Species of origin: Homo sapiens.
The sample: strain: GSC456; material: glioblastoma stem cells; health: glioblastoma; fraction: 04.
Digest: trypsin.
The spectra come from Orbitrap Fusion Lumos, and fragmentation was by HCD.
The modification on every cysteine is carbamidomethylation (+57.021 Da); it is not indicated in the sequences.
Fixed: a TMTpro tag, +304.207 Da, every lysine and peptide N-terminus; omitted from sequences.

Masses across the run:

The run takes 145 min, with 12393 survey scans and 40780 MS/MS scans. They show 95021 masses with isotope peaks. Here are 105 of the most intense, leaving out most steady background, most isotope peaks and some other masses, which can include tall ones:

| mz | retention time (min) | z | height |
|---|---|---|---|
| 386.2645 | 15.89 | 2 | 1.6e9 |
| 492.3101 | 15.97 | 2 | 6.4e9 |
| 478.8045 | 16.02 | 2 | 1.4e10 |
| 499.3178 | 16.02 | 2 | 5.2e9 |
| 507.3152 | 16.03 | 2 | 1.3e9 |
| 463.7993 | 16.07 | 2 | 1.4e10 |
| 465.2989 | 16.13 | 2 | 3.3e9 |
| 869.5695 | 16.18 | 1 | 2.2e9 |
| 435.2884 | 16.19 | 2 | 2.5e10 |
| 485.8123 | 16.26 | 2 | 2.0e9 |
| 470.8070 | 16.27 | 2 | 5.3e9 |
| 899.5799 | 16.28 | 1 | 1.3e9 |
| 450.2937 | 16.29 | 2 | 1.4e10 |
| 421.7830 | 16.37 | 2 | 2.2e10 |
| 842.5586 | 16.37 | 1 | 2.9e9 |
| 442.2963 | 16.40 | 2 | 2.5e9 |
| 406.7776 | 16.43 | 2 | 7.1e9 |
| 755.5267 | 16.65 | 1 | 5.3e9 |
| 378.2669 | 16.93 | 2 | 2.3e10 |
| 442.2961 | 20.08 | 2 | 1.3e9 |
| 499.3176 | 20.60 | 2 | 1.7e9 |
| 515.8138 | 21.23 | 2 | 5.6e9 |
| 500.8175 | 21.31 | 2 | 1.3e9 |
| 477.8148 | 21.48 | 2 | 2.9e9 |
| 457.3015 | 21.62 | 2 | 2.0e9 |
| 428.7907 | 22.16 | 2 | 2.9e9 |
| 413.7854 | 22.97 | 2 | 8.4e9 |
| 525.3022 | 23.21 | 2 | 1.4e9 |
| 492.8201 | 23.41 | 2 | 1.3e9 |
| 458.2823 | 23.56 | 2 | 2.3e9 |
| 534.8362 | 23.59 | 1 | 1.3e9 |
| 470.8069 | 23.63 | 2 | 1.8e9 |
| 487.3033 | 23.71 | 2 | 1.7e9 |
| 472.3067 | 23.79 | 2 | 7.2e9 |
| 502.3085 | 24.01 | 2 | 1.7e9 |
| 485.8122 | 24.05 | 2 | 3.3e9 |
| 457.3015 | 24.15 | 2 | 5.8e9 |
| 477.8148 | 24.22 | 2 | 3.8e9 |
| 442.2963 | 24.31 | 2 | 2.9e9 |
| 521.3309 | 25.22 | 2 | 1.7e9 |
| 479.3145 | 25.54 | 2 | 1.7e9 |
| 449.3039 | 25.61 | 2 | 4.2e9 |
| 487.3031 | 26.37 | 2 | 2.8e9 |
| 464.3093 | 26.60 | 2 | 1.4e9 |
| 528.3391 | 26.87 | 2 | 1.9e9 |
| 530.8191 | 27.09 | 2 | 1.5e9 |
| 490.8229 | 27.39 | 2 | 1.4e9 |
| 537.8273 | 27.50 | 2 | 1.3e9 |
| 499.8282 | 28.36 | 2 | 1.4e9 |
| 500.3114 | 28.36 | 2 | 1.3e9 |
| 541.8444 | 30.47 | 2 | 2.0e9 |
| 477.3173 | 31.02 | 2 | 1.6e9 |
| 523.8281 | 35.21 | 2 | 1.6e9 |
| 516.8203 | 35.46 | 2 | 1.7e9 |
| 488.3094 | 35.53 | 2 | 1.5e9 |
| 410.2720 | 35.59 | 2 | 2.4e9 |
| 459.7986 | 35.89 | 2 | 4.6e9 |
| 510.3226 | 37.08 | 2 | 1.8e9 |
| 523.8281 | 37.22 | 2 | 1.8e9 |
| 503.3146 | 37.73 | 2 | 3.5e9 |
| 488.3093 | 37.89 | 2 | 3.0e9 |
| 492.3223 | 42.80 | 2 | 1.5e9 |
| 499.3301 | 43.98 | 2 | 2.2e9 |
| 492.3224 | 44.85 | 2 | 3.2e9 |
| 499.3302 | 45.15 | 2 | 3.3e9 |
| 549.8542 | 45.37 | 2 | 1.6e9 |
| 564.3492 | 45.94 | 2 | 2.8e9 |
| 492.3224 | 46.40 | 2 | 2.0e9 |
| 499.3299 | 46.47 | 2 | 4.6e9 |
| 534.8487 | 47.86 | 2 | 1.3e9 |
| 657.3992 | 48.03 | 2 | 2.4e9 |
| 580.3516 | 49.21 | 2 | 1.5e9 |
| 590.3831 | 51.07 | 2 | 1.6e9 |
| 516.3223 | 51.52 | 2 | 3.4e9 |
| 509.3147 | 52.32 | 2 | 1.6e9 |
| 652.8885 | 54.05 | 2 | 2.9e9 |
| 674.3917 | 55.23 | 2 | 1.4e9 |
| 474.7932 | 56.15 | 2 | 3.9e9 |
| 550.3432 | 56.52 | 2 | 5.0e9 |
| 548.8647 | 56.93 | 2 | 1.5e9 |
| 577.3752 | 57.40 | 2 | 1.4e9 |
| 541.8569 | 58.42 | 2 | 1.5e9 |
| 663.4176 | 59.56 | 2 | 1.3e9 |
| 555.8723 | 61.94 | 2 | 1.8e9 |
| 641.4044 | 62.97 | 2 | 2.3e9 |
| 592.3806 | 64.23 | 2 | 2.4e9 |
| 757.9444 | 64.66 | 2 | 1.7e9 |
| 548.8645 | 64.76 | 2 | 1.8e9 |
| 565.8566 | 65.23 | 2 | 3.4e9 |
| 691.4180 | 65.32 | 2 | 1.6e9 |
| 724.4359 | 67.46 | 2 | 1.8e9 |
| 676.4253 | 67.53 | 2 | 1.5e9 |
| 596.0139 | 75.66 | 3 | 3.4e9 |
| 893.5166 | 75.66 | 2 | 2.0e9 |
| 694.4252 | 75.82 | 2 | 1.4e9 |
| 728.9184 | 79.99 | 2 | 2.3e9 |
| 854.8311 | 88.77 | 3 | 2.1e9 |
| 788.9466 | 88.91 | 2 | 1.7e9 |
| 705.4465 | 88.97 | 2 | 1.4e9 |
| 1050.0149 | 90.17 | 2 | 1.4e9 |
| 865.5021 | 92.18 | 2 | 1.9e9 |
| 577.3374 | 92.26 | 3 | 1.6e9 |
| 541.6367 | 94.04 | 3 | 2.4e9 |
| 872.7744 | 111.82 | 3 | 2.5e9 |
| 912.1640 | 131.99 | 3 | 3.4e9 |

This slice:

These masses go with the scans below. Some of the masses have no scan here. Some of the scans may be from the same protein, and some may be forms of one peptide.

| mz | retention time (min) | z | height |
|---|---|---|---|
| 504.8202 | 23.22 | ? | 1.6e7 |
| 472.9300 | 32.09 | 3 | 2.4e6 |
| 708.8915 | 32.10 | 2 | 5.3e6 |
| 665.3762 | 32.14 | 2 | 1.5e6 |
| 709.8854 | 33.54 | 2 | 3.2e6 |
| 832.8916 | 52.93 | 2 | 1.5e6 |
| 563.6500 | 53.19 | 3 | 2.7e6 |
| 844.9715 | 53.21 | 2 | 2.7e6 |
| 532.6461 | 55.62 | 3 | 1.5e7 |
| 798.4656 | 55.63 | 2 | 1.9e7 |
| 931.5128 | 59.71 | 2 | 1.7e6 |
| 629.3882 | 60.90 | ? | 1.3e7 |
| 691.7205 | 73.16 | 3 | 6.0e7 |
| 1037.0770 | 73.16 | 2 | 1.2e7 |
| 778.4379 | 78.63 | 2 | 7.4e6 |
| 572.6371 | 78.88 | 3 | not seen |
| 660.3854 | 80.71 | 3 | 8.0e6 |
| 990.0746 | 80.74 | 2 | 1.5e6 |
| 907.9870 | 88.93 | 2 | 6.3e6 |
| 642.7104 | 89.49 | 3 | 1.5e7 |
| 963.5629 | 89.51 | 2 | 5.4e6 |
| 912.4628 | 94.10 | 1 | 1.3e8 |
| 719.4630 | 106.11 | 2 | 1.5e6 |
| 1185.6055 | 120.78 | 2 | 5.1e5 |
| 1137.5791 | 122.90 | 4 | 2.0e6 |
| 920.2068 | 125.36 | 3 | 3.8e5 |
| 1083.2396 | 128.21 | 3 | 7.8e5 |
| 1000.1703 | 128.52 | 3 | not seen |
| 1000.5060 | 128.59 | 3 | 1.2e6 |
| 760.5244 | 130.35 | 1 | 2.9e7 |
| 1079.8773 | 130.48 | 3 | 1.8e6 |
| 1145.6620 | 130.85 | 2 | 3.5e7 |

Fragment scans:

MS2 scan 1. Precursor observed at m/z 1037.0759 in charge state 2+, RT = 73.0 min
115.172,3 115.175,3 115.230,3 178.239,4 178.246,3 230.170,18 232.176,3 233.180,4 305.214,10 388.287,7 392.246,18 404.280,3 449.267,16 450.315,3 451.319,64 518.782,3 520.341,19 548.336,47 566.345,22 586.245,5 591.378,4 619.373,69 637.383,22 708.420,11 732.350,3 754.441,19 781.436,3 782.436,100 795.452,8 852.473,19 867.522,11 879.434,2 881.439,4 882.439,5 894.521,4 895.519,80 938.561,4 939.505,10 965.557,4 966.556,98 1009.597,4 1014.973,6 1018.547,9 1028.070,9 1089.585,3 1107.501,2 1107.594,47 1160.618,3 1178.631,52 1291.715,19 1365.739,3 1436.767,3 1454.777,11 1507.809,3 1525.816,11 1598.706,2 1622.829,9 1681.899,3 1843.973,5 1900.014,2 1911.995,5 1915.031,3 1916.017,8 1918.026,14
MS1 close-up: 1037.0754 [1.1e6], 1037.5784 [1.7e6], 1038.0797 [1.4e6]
Putative peptide: SGVAYIAAPSGSAADK [99%]
From: Bifunctional purine biosynthesis protein ATIC (ATIC, P31939)
Interpreted peaks: 451.319: y1; 566.345: y2; 637.383: y3; 708.420: y4; 795.452: y5; 852.473: y6; 939.505: y7; 518.782: y8++; 1107.594: y9; 1178.631: y10; 1291.715: y11; 1454.777: y12; 1525.816: y13; 1681.899: y15; 392.246: b1; 449.267: b2; 548.336: b3; 619.373: b4; 782.436: b5; 895.519: b6; 966.556: b7; 1365.739: b12; 1436.767: b13; 1507.809: b14; 1622.829: b15; 1018.547: y8-H2O; 1089.585: y9-H2O; 1160.618: y10-H2O; 520.341: a3; 591.378: a4; 754.441: a5; 867.522: a6; 938.561: a7; 1028.070: parent-H2O++; 305.214: cleaved tag

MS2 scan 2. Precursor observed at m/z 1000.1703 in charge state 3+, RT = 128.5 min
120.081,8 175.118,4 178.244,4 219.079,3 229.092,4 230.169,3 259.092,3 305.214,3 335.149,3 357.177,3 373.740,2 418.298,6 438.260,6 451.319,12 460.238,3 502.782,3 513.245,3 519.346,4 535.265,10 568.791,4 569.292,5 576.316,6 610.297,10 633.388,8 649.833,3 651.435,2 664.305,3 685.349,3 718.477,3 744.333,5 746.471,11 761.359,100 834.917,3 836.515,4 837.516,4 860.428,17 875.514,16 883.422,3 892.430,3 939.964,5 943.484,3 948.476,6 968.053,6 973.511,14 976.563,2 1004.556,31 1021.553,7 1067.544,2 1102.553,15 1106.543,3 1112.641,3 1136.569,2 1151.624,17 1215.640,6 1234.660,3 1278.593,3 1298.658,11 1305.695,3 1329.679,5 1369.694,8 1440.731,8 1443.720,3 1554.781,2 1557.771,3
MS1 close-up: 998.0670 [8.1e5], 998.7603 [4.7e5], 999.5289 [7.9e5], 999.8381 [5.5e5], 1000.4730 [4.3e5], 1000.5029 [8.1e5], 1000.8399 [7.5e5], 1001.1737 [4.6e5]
Putative peptide: LTNLEEFM[Oxidation]AANNNLELVPESLCR with an M+1 precursor [99%]
From: Protein flightless-1 homolog (FLII, Q13045)
Interpreted peaks: 175.118: y1; 335.149: y2; 535.265: y4; 664.305: y5; 761.359: y6; 860.428: y7; 973.511: y8; 1102.553: y9; 1215.640: y10; 1329.679: y11; 1443.720: y12; 1557.771: y13; 418.298: b1; 519.346: b2; 633.388: b3; 746.471: b4; 875.514: b5; 1004.556: b6; 1151.624: b7; 1298.658: b8; 1369.694: b9; 1440.731: b10; 1554.781: b11; 744.333: y6-NH3; 1234.660: b8-CH4SO; 1305.695: b9-CH4SO; 718.477: a4; 976.563: a6; 219.079: M[Oxidation]A internal; 229.092: NN internal; 259.092: EE internal; 357.177: NLE internal; 120.081: imm F; 305.214: cleaved tag

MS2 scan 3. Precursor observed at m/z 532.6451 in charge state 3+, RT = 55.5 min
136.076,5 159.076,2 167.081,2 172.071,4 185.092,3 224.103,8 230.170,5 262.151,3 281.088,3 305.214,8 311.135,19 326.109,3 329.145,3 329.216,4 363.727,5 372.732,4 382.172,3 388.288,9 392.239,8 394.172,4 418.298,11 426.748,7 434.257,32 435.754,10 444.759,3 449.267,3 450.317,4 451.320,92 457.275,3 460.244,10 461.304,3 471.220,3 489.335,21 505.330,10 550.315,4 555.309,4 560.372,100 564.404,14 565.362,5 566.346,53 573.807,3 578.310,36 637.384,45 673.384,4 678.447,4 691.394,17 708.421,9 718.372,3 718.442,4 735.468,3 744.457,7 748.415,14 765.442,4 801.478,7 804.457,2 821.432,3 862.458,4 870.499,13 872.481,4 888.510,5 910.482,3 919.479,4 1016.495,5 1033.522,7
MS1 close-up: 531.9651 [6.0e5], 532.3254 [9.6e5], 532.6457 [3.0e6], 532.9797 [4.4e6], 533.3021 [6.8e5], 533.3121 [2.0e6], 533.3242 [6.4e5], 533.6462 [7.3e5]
Compared with scan 1, the neutral mass is about 477.22 Da lighter. Recurring here: scan 1's y1, y2, y3 and y4. Shifted by that mass: that scan's b6 to 418.298 (b1 here), b7 to 489.335 (b2 here), b12 to 888.510 (b7 here).
Putative peptide: IAAPSGSAADK [99%]
From: Bifunctional purine biosynthesis protein ATIC (ATIC, P31939)
Interpreted peaks: 451.320: y1; 566.346: y2; 637.384: y3; 708.421: y4; 418.298: b1; 489.335: b2; 560.372: b3; 744.457: b5; 801.478: b6; 888.510: b7; 691.394: y4-NH3; 870.499: b7-H2O; 159.076: SA internal; 167.081: PS-H2O internal; 185.092: PS internal; 329.145: PSGS internal; 471.220: PSGSAA internal; 305.214: cleaved tag

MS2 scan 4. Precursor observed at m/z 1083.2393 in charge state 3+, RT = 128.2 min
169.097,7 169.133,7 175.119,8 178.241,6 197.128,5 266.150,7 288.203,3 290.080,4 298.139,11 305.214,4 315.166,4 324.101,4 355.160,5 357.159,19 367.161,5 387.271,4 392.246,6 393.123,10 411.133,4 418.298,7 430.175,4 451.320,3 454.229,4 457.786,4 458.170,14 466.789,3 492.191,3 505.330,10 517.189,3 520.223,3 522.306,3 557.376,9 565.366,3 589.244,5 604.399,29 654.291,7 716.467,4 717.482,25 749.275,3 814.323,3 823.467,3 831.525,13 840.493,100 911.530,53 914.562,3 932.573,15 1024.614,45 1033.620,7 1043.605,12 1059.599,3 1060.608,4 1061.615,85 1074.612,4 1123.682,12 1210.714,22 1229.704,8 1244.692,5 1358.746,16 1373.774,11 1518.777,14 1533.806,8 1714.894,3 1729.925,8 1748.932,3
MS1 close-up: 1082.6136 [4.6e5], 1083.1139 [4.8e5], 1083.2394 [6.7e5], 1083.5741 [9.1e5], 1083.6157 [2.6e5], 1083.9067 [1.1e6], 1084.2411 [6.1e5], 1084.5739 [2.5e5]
Putative peptide: SLVLNTEPAECPVCYSVLAPGEAVVLR [99%]
From: RanBP-type and C3HC4-type zinc finger-containing protein 1 (RBCK1, Q9BYM8)
Interpreted peaks: 175.119: y1; 288.203: y2; 387.271: y3; 557.376: y5; 840.493: y8; 911.530: y9; 1024.614: y10; 1123.682: y11; 1210.714: y12; 1373.774: y13; 1533.806: y14; 1729.925: y16; 392.246: b1; 505.330: b2; 604.399: b3; 717.482: b4; 831.525: b5; 932.573: b6; 1061.615: b7; 1229.704: b9; 1358.746: b10; 1518.777: b11; 1714.894: b13; 823.467: y8-NH3; 914.562: b6-H2O; 1043.605: b7-H2O; 1033.620: a7; 169.097: PA internal; 169.133: PV-CO internal; 197.128: PV internal; 290.080: EC internal; 298.139: EPA internal; 324.101: CY internal; 355.160: APGE internal; 357.159: CPV internal; 393.123: CYS-H2O internal; 411.133: CYS internal; 454.229: PGEAV internal; 458.170: PAEC internal; 517.189: CPVC internal; 520.223: PVCY internal; 654.291: PAECPV internal; 305.214: cleaved tag

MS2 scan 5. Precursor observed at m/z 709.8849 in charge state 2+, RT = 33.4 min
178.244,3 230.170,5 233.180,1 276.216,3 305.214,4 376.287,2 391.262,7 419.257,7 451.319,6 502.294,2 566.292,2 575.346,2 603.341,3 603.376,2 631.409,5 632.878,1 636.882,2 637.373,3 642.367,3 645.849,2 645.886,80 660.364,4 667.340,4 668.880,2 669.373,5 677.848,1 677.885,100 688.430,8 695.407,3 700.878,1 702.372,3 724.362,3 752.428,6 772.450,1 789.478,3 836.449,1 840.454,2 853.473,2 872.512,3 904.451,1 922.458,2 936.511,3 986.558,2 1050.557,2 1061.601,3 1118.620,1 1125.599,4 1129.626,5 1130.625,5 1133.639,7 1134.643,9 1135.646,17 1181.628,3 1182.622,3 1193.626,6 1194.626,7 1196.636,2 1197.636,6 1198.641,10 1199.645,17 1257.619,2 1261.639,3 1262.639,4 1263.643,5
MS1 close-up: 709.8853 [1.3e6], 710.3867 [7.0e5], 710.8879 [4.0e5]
Putative peptide: NM[Oxidation]TGPM[Oxidation]K [90%]
From: Histone-lysine N-methyltransferase SETDB1 (SETDB1, Q15047)
Interpreted peaks: 451.319: y1; 695.407: y3; 752.428: y4; 853.473: y5; 419.257: b1; 566.292: b2; 667.340: b3; 724.362: b4; 631.409: y3-CH4SO; 688.430: y4-CH4SO; 789.478: y5-CH4SO; 836.449: y5-NH3; 936.511: y6-CH4SO; 502.294: b2-CH4SO; 603.341: b3-CH4SO; 660.364: b4-CH4SO; 904.451: b6-CH4SO; 391.262: a1; 677.885: parent-CH4SO++; 700.878: parent-H2O++; 305.214: cleaved tag

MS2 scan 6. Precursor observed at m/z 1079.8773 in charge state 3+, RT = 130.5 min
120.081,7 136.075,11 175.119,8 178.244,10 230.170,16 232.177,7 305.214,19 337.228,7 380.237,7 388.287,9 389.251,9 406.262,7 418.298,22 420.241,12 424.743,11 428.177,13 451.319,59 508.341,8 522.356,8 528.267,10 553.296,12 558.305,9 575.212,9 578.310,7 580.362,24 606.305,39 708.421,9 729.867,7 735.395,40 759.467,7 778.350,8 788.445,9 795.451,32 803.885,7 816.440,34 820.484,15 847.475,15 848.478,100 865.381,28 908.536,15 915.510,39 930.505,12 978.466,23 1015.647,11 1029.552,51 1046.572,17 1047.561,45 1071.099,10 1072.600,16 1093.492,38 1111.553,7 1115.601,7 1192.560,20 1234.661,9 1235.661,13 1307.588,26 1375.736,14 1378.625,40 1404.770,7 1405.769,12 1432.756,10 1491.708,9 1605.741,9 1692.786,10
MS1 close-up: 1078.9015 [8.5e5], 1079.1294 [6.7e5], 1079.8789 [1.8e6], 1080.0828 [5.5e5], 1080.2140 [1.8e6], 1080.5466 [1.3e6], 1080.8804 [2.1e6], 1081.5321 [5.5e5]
Putative peptide: TQSNLPTSLEGLSNLADVDLSCNDLTR [99%]
From: Protein flightless-1 homolog (FLII, Q13045)
Interpreted peaks: 175.119: y1; 389.251: y3; 778.350: y6; 865.381: y7; 978.466: y8; 1093.492: y9; 1192.560: y10; 1307.588: y11; 1378.625: y12; 1491.708: y13; 1605.741: y14; 1692.786: y15; 406.262: b1; 735.395: b4; 848.478: b5; 1046.572: b7; 1375.736: b10; 1432.756: b11; 1029.552: b7-NH3; 1115.601: b8-H2O; 820.484: a5; 1404.770: a11; 528.267: PTSLE internal; 305.214: cleaved tag; 1405.769: a11 13C

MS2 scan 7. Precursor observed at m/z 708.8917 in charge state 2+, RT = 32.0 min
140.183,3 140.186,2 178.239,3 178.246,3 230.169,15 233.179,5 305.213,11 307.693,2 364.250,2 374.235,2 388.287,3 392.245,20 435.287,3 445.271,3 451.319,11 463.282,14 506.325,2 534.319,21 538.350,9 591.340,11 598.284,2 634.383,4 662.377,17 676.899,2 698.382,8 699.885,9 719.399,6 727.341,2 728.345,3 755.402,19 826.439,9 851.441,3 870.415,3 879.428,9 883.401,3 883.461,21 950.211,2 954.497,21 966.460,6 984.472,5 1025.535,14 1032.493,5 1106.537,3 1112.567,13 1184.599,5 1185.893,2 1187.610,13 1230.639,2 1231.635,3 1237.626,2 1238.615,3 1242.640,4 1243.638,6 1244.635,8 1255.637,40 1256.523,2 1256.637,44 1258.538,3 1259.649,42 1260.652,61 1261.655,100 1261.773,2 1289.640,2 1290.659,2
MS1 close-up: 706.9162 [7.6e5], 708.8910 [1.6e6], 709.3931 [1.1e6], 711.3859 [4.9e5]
Putative peptide: SAAGAGCSK [99%]
From: rRNA methyltransferase 3, mitochondrial (MRM3, Q9HC36)
Interpreted peaks: 451.319: y1; 538.350: y2; 698.382: y3; 755.402: y4; 826.439: y5; 883.461: y6; 954.497: y7; 1025.535: y8; 392.245: b1; 463.282: b2; 534.319: b3; 591.340: b4; 662.377: b5; 719.399: b6; 879.428: b7; 966.460: b8; 445.271: b2-H2O; 364.250: a1; 435.287: a2; 506.325: a3; 634.383: a5; 699.885: parent-H2O++; 305.213: cleaved tag

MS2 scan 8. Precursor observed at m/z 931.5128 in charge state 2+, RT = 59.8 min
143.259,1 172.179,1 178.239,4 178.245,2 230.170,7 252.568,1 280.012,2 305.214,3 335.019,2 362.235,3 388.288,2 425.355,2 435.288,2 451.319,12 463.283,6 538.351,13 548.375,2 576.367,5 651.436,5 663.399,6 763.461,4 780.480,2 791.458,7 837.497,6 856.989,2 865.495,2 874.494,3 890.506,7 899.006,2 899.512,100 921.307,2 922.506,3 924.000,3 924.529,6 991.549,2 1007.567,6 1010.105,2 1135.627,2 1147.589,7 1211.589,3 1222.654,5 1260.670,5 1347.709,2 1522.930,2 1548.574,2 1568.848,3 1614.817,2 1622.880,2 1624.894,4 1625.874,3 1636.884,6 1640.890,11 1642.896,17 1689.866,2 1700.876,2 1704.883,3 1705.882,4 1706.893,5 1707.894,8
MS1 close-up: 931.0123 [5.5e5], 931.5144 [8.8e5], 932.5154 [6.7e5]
Putative peptide: GTLSQM[Oxidation]SGELSK [99%]
From: Histone-lysine N-methyltransferase SETDB1 (SETDB1, Q15047)
Interpreted peaks: 451.319: y1; 538.351: y2; 651.436: y3; 780.480: y4; 837.497: y5; 924.529: y6; 362.235: b1; 463.283: b2; 576.367: b3; 663.399: b4; 791.458: b5; 1211.589: b9; 1007.567: y7-CH4SO; 1135.627: y8-CH4SO; 1222.654: y9-CH4SO; 874.494: b6-CH4SO; 1147.589: b9-CH4SO; 1260.670: b10-CH4SO; 1347.709: b11-CH4SO; 435.288: a2; 548.375: a3; 763.461: a5; 899.512: parent-CH4SO++; 922.506: parent-H2O++; 305.214: cleaved tag

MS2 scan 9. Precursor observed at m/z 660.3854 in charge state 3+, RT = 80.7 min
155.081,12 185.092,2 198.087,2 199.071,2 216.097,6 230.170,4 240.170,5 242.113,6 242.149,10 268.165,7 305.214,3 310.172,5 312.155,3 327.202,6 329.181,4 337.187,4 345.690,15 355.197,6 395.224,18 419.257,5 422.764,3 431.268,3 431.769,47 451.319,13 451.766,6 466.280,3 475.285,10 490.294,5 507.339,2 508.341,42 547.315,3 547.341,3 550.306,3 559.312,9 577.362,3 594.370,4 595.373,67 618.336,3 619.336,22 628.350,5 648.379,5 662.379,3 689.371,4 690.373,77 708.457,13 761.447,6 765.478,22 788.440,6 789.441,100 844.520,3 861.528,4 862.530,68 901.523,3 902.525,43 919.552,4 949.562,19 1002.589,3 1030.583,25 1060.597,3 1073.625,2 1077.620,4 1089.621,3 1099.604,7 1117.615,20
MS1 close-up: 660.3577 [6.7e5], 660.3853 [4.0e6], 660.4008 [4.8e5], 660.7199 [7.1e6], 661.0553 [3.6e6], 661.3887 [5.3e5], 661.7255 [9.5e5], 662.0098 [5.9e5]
Putative peptide: NAEAVLQSPGLSGK [99%]
From: Protein flightless-1 homolog (FLII, Q13045)
Interpreted peaks: 451.319: y1; 508.341: y2; 595.373: y3; 708.457: y4; 765.478: y5; 862.530: y6; 431.769: y6++; 949.562: y7; 475.285: y7++; 1077.620: y8; 419.257: b1; 490.294: b2; 619.336: b3; 690.373: b4; 789.441: b5; 902.525: b6; 1030.583: b7; 1117.615: b8; 577.362: y3-H2O; 844.520: y6-H2O; 422.764: y6-H2O++; 466.280: y7-H2O++; 1060.597: y8-NH3; 1099.604: b8-H2O; 662.379: a4; 761.447: a5; 1002.589: a7; 1089.621: a8; 155.081: PG internal; 185.092: SP internal; 198.087: QS-H2O internal; 216.097: QS internal; 242.113: SPG internal; 242.149: LQ internal; 268.165: PGL internal; 329.181: LQS internal; 355.197: SPGL internal; 305.214: cleaved tag

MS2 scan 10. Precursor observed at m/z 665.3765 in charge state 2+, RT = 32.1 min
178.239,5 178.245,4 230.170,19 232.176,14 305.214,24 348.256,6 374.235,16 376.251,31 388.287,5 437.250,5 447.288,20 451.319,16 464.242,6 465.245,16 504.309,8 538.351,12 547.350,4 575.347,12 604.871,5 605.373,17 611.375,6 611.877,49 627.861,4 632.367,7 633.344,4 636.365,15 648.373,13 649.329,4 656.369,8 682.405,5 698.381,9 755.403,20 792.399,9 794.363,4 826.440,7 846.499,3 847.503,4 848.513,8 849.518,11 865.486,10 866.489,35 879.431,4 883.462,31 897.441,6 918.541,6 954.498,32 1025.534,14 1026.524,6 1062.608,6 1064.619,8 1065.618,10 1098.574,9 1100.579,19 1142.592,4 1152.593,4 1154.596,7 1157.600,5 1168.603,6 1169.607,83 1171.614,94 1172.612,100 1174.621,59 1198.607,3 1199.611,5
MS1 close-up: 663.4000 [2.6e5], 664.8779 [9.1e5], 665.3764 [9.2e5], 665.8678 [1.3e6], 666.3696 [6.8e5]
Relative to scan 7, this peptide measures about 87.03 Da lighter. The peaks in common include that scan's y1, y2, y3, y4, y5, y6 and y7. Moved by the same mass: scan 7's b2 to 376.251 (b1 here), b3 to 447.288 (b2 here), b4 to 504.309 (b3 here), b5 to 575.347 (b4 here), b6 to 632.367 (b5 here).
Putative peptide: AAGAGCSK [99%]
From: rRNA methyltransferase 3, mitochondrial (MRM3, Q9HC36)
Interpreted peaks: 451.319: y1; 538.351: y2; 698.381: y3; 755.403: y4; 826.440: y5; 883.462: y6; 954.498: y7; 376.251: b1; 447.288: b2; 504.309: b3; 575.347: b4; 632.367: b5; 792.399: b6; 879.431: b7; 348.256: a1; 547.350: a4; 656.369: parent-H2O++; 305.214: cleaved tag

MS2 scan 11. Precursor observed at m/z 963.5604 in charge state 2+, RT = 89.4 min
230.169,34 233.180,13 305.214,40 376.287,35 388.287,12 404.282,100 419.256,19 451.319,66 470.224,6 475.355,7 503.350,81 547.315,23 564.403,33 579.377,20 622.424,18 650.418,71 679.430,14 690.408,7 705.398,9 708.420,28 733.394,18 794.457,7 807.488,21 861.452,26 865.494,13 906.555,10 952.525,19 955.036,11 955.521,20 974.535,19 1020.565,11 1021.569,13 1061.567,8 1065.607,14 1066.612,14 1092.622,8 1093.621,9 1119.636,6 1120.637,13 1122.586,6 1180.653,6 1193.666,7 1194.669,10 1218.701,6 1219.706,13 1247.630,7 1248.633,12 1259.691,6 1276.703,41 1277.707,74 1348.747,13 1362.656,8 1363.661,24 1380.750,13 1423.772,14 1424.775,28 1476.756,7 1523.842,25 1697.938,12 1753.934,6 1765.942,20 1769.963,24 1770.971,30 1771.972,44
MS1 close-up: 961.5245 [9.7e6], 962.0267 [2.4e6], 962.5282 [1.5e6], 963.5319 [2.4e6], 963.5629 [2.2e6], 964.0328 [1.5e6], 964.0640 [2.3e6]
Putative peptide: VVFPSGEVVEQK [99%]
From: rRNA methyltransferase 3, mitochondrial (MRM3, Q9HC36)
Interpreted peaks: 451.319: y1; 579.377: y2; 708.420: y3; 807.488: y4; 906.555: y5; 1092.622: y7; 1276.703: y9; 1423.772: y10; 404.282: b1; 503.350: b2; 650.418: b3; 1020.565: b7; 1119.636: b8; 1218.701: b9; 690.408: y3-H2O; 376.287: a1; 475.355: a2; 622.424: a3; 470.224: PSGEV internal; 305.214: cleaved tag; 1021.569: b7 13C; 1093.621: y7 13C
Further peaks fit a co-eluting peptide: NQWQLSADDLK [z=2] - 547.315: b2; 564.403: y2; 679.430: y3; 733.394: b3; 794.457: y4; 861.452: b4; 865.494: y5; 952.525: y6; 974.535: b5; 1061.567: b6; 1065.607: y7; 1193.666: y8; 1247.630: b8; 1362.656: b9

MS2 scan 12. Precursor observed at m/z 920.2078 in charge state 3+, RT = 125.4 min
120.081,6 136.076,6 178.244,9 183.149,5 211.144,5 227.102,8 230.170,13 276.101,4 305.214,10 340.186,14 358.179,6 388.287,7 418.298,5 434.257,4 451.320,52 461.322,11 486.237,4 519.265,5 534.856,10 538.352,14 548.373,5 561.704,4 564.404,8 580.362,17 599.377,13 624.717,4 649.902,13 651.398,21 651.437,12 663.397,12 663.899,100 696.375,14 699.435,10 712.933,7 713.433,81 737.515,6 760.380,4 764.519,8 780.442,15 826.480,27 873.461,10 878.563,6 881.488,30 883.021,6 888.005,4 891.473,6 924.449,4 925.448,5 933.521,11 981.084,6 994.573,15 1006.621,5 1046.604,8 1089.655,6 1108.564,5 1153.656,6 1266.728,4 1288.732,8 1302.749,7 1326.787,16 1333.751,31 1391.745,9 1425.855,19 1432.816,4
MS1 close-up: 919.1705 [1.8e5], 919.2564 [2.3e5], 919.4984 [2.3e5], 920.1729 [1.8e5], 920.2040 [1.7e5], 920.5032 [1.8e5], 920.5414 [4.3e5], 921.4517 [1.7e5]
Putative peptide: KALFEEVPELLTEAEK [99%]
From: Bifunctional purine biosynthesis protein ATIC (ATIC, P31939)
Interpreted peaks: 451.320: y1; 580.362: y2; 651.398: y3; 780.442: y4; 881.488: y5; 994.573: y6; 1333.751: y9; 1432.816: y10; 737.515: b1; 461.322: b3++; 534.856: b4++; 599.377: b5++; 1326.787: b6; 663.899: b6++; 1425.855: b7; 713.433: b7++; 826.480: b9++; 883.021: b10++; 1089.655: y7-H2O; 981.084: b12-H2O++; 227.102: PE internal; 340.186: PEL internal; 120.081: imm F; 305.214: cleaved tag

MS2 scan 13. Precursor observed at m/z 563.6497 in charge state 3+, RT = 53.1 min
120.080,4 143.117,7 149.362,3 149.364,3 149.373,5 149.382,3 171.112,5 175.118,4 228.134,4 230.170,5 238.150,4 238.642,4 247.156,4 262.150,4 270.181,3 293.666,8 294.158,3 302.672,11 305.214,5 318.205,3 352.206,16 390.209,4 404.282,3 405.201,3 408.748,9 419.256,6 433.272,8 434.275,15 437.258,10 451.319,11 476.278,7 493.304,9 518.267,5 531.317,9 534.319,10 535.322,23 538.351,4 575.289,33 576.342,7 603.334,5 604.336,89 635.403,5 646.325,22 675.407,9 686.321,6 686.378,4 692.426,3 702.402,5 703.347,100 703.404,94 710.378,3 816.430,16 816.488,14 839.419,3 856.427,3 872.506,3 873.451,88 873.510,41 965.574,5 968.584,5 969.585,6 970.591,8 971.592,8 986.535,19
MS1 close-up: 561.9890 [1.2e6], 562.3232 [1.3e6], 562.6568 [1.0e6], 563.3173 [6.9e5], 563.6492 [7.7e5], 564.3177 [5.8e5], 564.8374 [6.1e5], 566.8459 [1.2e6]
Putative peptide: NGQVIGIGAGQQSR [99%]
From: Bifunctional purine biosynthesis protein ATIC (ATIC, P31939)
Interpreted peaks: 175.118: y1; 262.150: y2; 390.209: y3; 518.267: y4; 575.289: y5; 646.325: y6; 703.347: y7; 816.430: y8; 873.451: y9; 986.535: y10; 419.256: b1; 476.278: b2; 604.336: b3; 703.404: b4; 816.488: b5; 873.510: b6; 686.321: y7-NH3; 856.427: y9-NH3; 686.378: b4-NH3; 968.584: b7-H2O; 576.342: a3; 675.407: a4; 143.117: IG-CO internal; 171.112: IG internal; 228.134: QV internal; 270.181: VIG internal; 305.214: cleaved tag; 969.585: b7-H2O 13C

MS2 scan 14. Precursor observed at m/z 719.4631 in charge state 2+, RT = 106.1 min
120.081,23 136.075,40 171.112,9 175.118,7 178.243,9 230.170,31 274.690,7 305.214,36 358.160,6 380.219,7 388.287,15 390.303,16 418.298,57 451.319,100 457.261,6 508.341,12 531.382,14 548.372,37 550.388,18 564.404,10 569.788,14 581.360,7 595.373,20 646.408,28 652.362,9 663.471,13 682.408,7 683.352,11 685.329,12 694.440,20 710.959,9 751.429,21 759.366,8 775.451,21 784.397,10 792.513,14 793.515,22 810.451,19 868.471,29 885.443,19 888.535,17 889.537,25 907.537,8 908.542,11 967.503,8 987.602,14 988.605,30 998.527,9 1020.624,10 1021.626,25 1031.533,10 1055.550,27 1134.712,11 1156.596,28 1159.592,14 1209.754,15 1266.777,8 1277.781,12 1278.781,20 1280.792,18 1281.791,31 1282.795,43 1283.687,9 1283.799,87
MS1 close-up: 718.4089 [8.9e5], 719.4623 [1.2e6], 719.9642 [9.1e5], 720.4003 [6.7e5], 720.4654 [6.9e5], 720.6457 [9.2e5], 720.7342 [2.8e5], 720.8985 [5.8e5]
Putative peptide: ILDELVK [99%]
From: E3 ubiquitin-protein ligase RAD18 (RAD18, Q9NS91)
Interpreted peaks: 451.319: y1; 550.388: y2; 663.471: y3; 792.513: y4; 907.537: y5; 1020.624: y6; 418.298: b1; 531.382: b2; 646.408: b3; 775.451: b4; 888.535: b5; 987.602: b6; 889.537: y5-H2O; 390.303: a1; 358.160: LDE internal; 305.214: cleaved tag

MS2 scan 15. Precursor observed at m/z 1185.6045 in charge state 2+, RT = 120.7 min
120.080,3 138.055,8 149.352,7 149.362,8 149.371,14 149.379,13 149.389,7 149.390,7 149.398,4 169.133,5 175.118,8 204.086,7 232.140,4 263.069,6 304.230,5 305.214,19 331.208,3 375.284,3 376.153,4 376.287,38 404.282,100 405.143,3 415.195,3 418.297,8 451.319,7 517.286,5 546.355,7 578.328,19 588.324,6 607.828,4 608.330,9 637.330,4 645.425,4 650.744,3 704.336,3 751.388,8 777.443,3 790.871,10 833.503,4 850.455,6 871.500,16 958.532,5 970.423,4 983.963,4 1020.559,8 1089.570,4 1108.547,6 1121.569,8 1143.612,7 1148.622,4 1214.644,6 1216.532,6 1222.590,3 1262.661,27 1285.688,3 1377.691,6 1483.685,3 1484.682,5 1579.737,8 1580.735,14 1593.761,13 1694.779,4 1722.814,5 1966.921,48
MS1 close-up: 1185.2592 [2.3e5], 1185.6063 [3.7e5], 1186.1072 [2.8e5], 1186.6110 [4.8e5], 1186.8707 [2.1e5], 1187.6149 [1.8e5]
Putative peptide: VPFESEDNQGIVYAWVGR [99%]
From: Protein flightless-1 homolog (FLII, Q13045)
Interpreted peaks: 175.118: y1; 232.140: y2; 331.208: y3; 517.286: y4; 588.324: y5; 751.388: y6; 850.455: y7; 1020.559: y9; 1148.622: y10; 1262.661: y11; 1377.691: y12; 1593.761: y14; 1722.814: y15; 1966.921: y17; 983.963: y17++; 404.282: b1; 777.443: b4; 1108.547: b7; 1222.590: b8; 376.287: a1; 120.080: imm F; 305.214: cleaved tag

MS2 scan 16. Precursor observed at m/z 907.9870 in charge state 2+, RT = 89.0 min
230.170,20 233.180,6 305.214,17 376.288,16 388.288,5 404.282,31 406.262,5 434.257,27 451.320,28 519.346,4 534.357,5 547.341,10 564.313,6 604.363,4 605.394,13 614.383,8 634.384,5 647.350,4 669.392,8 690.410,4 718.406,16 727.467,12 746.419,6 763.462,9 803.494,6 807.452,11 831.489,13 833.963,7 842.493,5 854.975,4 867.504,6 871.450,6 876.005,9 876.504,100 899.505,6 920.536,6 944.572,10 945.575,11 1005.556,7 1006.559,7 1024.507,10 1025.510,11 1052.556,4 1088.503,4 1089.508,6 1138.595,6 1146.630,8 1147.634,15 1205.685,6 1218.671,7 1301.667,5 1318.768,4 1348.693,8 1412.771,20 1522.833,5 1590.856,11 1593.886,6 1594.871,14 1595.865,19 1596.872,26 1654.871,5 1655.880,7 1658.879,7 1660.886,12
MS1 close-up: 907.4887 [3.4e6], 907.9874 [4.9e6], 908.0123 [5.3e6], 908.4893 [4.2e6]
Putative peptide: VCM[Oxidation]VYDLYK [99%]
From: Bifunctional purine biosynthesis protein ATIC (ATIC, P31939)
Interpreted peaks: 451.320: y1; 614.383: y2; 727.467: y3; 842.493: y4; 1005.556: y5; 404.282: b1; 564.313: b2; 1088.503: b6; 647.350: b3-CH4SO; 746.419: b4-CH4SO; 1024.507: b6-CH4SO; 376.288: a1; 305.214: cleaved tag; 1006.559: y5 13C; 1025.510: b6-CH4SO 13C

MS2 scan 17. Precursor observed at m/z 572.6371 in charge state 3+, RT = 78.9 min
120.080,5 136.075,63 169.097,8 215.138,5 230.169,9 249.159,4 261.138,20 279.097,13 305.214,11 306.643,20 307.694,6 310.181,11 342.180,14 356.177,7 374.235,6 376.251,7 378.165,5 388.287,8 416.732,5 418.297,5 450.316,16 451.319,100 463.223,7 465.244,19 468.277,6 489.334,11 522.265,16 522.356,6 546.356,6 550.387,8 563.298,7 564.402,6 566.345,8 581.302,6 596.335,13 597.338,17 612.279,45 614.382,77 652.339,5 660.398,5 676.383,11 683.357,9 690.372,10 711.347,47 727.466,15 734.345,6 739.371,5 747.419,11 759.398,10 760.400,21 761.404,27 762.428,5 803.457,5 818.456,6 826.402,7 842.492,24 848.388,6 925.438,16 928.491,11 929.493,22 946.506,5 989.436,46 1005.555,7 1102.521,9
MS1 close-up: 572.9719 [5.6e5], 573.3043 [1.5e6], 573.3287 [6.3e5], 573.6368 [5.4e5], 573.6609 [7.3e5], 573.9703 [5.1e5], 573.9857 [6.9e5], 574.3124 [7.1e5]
Relative to scan 16, the neutral mass is about 99.07 Da lighter. Recurring here: scan 16's y1, y2, y3, y4 and y5. Moved by the same mass: scan 16's b2 to 465.244 (b1 here), b6 to 989.436 (b5 here).
Putative peptide: CM[Oxidation]VYDLYK [99%]
From: Bifunctional purine biosynthesis protein ATIC (ATIC, P31939)
Interpreted peaks: 451.319: y1; 614.382: y2; 307.694: y2++; 727.466: y3; 842.492: y4; 1005.555: y5; 465.244: b1; 612.279: b2; 711.347: b3; 989.436: b5; 1102.521: b6; 925.438: b5-CH4SO; 683.357: a3; 279.097: YD internal; 378.165: VYD internal; 136.075: imm Y; 305.214: cleaved tag

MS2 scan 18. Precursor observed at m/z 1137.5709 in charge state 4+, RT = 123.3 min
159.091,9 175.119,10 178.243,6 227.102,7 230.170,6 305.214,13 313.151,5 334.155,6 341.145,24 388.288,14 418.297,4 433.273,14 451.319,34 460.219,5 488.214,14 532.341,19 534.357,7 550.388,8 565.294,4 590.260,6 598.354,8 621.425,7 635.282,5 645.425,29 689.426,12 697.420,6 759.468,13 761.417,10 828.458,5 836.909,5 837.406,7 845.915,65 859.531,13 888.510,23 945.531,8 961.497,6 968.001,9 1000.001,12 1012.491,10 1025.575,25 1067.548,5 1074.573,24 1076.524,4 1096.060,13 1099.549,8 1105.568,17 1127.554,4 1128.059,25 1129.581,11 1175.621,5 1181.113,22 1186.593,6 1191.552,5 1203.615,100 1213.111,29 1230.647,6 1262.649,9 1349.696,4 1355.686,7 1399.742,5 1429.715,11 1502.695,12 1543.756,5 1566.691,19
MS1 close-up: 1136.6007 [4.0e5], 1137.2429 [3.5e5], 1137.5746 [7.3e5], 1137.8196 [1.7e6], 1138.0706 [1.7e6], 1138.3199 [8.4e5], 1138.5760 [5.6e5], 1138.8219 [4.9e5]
Putative peptide: QVINEGEEPENFFWVGIGAQKPYDDDAEYM[Oxidation]K [99%]
From: Protein flightless-1 homolog (FLII, Q13045)
Interpreted peaks: 451.319: y1; 598.354: y2; 761.417: y3; 961.497: y5; 1076.524: y6; 1191.552: y7; 1566.691: y10; 1000.001: y11++; 1099.549: y13++; 1128.059: y14++; 1213.111: y16++; 1262.649: y17++; 1355.686: y18++; 433.273: b1; 532.341: b2; 645.425: b3; 759.468: b4; 888.510: b5; 945.531: b6; 1074.573: b7; 1203.615: b8; 1429.715: b10; 1543.756: b11; 534.357: y2-CH4SO; 697.420: y3-CH4SO; 1127.554: y7-CH4SO; 1502.695: y10-CH4SO; 968.001: y11-CH4SO++; 1067.548: y13-CH4SO++; 1096.060: y14-CH4SO++; 1181.113: y16-CH4SO++; 1230.647: y17-CH4SO++; 1186.593: b8-NH3; 1175.621: a8; 227.102: EP internal; 334.155: FW internal; 341.145: PEN internal; 488.214: PENF internal; 635.282: PENFF internal; 689.426: GAQK internal; 159.091: imm W; 305.214: cleaved tag

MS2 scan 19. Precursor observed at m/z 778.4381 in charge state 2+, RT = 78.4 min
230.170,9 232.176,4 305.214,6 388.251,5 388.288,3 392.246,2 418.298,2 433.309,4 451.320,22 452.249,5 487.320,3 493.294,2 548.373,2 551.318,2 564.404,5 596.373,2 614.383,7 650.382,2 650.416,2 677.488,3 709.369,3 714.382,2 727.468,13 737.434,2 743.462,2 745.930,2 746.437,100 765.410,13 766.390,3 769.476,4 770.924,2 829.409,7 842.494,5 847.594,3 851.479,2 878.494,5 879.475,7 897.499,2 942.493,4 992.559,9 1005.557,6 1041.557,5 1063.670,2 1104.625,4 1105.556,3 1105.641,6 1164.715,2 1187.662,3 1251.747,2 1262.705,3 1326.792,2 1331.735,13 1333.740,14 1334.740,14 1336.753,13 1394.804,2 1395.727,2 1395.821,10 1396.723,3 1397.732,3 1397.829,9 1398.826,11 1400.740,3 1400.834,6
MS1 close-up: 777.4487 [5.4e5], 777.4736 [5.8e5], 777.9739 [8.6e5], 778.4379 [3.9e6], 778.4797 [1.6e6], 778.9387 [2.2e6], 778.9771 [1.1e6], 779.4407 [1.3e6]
Compared with scan 17, the neutral mass is about 160.03 Da lighter. Recurring here: that scan's y1, y2, y3, y4 and y5. Shifted by that mass: that scan's b2 to 452.249 (b1 here), b3 to 551.318 (b2 here), b5 to 829.409 (b4 here), b6 to 942.493 (b5 here).
Putative peptide: M[Oxidation]VYDLYK [99%]
From: Bifunctional purine biosynthesis protein ATIC (ATIC, P31939)
Interpreted peaks: 451.320: y1; 614.383: y2; 727.468: y3; 842.494: y4; 1005.557: y5; 1104.625: y6; 452.249: b1; 551.318: b2; 714.382: b3; 829.409: b4; 942.493: b5; 1105.556: b6; 433.309: y1-H2O; 596.373: y2-H2O; 487.320: b2-CH4SO; 650.382: b3-CH4SO; 765.410: b4-CH4SO; 878.494: b5-CH4SO; 1041.557: b6-CH4SO; 746.437: parent-CH4SO++; 305.214: cleaved tag

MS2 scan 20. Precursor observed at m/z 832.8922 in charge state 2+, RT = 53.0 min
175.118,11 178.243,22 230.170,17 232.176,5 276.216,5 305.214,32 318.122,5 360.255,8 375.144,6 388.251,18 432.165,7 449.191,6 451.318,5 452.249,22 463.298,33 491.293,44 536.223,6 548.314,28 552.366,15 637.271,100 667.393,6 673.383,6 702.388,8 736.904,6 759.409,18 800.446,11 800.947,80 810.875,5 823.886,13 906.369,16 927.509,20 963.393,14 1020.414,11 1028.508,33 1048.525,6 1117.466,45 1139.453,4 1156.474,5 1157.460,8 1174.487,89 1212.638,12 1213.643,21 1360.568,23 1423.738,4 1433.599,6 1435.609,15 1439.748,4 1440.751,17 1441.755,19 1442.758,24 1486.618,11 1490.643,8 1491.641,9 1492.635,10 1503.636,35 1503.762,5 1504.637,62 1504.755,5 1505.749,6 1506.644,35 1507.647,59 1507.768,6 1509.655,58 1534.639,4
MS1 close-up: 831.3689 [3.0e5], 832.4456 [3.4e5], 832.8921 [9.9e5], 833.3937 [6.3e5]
Putative peptide: WGPGGPGDTSGGCR [99%]
From: RanBP-type and C3HC4-type zinc finger-containing protein 1 (RBCK1, Q9BYM8)
Interpreted peaks: 175.118: y1; 449.191: y4; 536.223: y5; 637.271: y6; 906.369: y9; 963.393: y10; 1020.414: y11; 1117.466: y12; 1174.487: y13; 491.293: b1; 548.314: b2; 702.388: b4; 759.409: b5; 1028.508: b8; 318.122: y2-NH3; 375.144: y3-NH3; 432.165: y4-NH3; 1156.474: y13-H2O; 1157.460: y13-NH3; 463.298: a1; 823.886: parent-H2O++; 305.214: cleaved tag

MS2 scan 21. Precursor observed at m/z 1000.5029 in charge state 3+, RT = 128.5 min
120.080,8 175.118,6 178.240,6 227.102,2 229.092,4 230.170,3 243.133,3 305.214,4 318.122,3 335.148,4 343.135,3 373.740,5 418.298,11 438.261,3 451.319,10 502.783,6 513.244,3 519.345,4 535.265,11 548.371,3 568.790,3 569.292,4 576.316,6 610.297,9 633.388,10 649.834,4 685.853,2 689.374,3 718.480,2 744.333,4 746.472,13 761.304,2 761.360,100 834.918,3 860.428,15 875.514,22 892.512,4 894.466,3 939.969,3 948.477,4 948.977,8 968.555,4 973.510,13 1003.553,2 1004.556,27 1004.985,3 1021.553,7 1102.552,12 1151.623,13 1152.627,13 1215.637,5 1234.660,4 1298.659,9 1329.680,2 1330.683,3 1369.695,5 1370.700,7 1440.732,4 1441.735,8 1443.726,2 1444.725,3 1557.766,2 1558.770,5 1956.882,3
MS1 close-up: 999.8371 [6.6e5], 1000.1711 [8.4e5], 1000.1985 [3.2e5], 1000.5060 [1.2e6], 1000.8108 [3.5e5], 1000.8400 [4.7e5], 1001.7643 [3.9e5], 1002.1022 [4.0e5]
Putative peptide: LTNLEEFM[Oxidation]AANNNLELVPESLCR with an M+2 precursor [95%]
From: Protein flightless-1 homolog (FLII, Q13045)
Interpreted peaks: 175.118: y1; 335.148: y2; 535.265: y4; 761.360: y6; 860.428: y7; 973.510: y8; 1102.552: y9; 1215.637: y10; 1329.680: y11; 1443.726: y12; 1557.766: y13; 418.298: b1; 519.345: b2; 633.388: b3; 746.472: b4; 875.514: b5; 1004.556: b6; 1151.623: b7; 1298.659: b8; 1369.695: b9; 1440.732: b10; 318.122: y2-NH3; 744.333: y6-NH3; 1234.660: b8-CH4SO; 718.480: a4; 227.102: PE internal; 229.092: NN internal; 243.133: LE internal; 343.135: NNN internal; 120.080: imm F; 305.214: cleaved tag; 1152.627: b7 13C; 1330.683: y11 13C; 1370.700: b9 13C; 1441.735: b10 13C; 1444.725: y12 13C; 1558.770: y13 13C

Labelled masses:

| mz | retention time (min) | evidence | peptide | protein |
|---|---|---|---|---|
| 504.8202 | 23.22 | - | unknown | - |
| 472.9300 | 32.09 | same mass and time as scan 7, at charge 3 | SAAGAGCSK | MRM3 |
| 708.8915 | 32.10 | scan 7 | SAAGAGCSK | MRM3 |
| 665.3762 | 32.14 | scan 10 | AAGAGCSK | MRM3 |
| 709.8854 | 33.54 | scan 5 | NM[Oxidation]TGPM[Oxidation]K | SETDB1 |
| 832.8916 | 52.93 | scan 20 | WGPGGPGDTSGGCR | RBCK1 |
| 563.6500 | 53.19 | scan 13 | NGQVIGIGAGQQSR | ATIC |
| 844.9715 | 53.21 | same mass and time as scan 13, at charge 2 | NGQVIGIGAGQQSR | ATIC |
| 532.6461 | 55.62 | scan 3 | IAAPSGSAADK | ATIC |
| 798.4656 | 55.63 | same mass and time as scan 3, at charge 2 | IAAPSGSAADK | ATIC |
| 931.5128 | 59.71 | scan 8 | GTLSQM[Oxidation]SGELSK | SETDB1 |
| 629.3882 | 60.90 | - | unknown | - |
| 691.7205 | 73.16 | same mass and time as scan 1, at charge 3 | SGVAYIAAPSGSAADK | ATIC |
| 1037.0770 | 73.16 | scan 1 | SGVAYIAAPSGSAADK | ATIC |
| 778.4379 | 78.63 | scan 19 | M[Oxidation]VYDLYK | ATIC |
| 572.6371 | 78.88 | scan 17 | CM[Oxidation]VYDLYK | ATIC |
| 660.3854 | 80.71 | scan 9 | NAEAVLQSPGLSGK | FLII |
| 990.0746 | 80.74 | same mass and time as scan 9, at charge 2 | NAEAVLQSPGLSGK | FLII |
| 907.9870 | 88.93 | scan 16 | VCM[Oxidation]VYDLYK | ATIC |
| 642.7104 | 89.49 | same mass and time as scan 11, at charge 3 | VVFPSGEVVEQK | MRM3 |
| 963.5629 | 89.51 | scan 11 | VVFPSGEVVEQK | MRM3 |
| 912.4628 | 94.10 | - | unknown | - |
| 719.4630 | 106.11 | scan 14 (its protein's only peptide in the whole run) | ILDELVK | RAD18 (rests on one peptide) |
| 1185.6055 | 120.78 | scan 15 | VPFESEDNQGIVYAWVGR | FLII |
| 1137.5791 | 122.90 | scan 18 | QVINEGEEPENFFWVGIGAQKPYDDDAEYM[Oxidation]K | FLII |
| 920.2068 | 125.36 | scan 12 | KALFEEVPELLTEAEK | ATIC |
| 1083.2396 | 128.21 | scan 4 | SLVLNTEPAECPVCYSVLAPGEAVVLR | RBCK1 |
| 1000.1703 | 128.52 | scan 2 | LTNLEEFM[Oxidation]AANNNLELVPESLCR with an M+1 precursor | FLII |
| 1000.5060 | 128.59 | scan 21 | LTNLEEFM[Oxidation]AANNNLELVPESLCR with an M+2 precursor | FLII |
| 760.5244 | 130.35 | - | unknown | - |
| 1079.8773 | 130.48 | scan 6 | TQSNLPTSLEGLSNLADVDLSCNDLTR | FLII |
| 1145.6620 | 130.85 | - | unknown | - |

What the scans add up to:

- Scans 1, 3, 12, 13, 16, 17 and 19: 7 peptides of Bifunctional purine biosynthesis protein ATIC (ATIC, P31939). These scans cover residues 286-294, 438-451, 509-524 and 554-569 of its 592 residues.
- Scans 2, 6, 9, 15, 18 and 21: 5 peptides of Protein flightless-1 homolog (FLII, Q13045). These scans cover residues 211-237, 316-338, 849-862, 1090-1107 and 1132-1162 of its 1269 residues.
- Scans 4 and 20: 2 peptides of RanBP-type and C3HC4-type zinc finger-containing protein 1 (RBCK1, Q9BYM8). These scans cover residues 272-298 and 481-494 of its 510 residues.
- Scans 5 and 8: 2 peptides of Histone-lysine N-methyltransferase SETDB1 (SETDB1, Q15047). These scans cover residues 183-194 and 1150-1156 of its 1291 residues.
- Scans 7, 10 and 11: 3 peptides of rRNA methyltransferase 3, mitochondrial (MRM3, Q9HC36). These scans cover residues 40-51 and 229-237 of its 420 residues.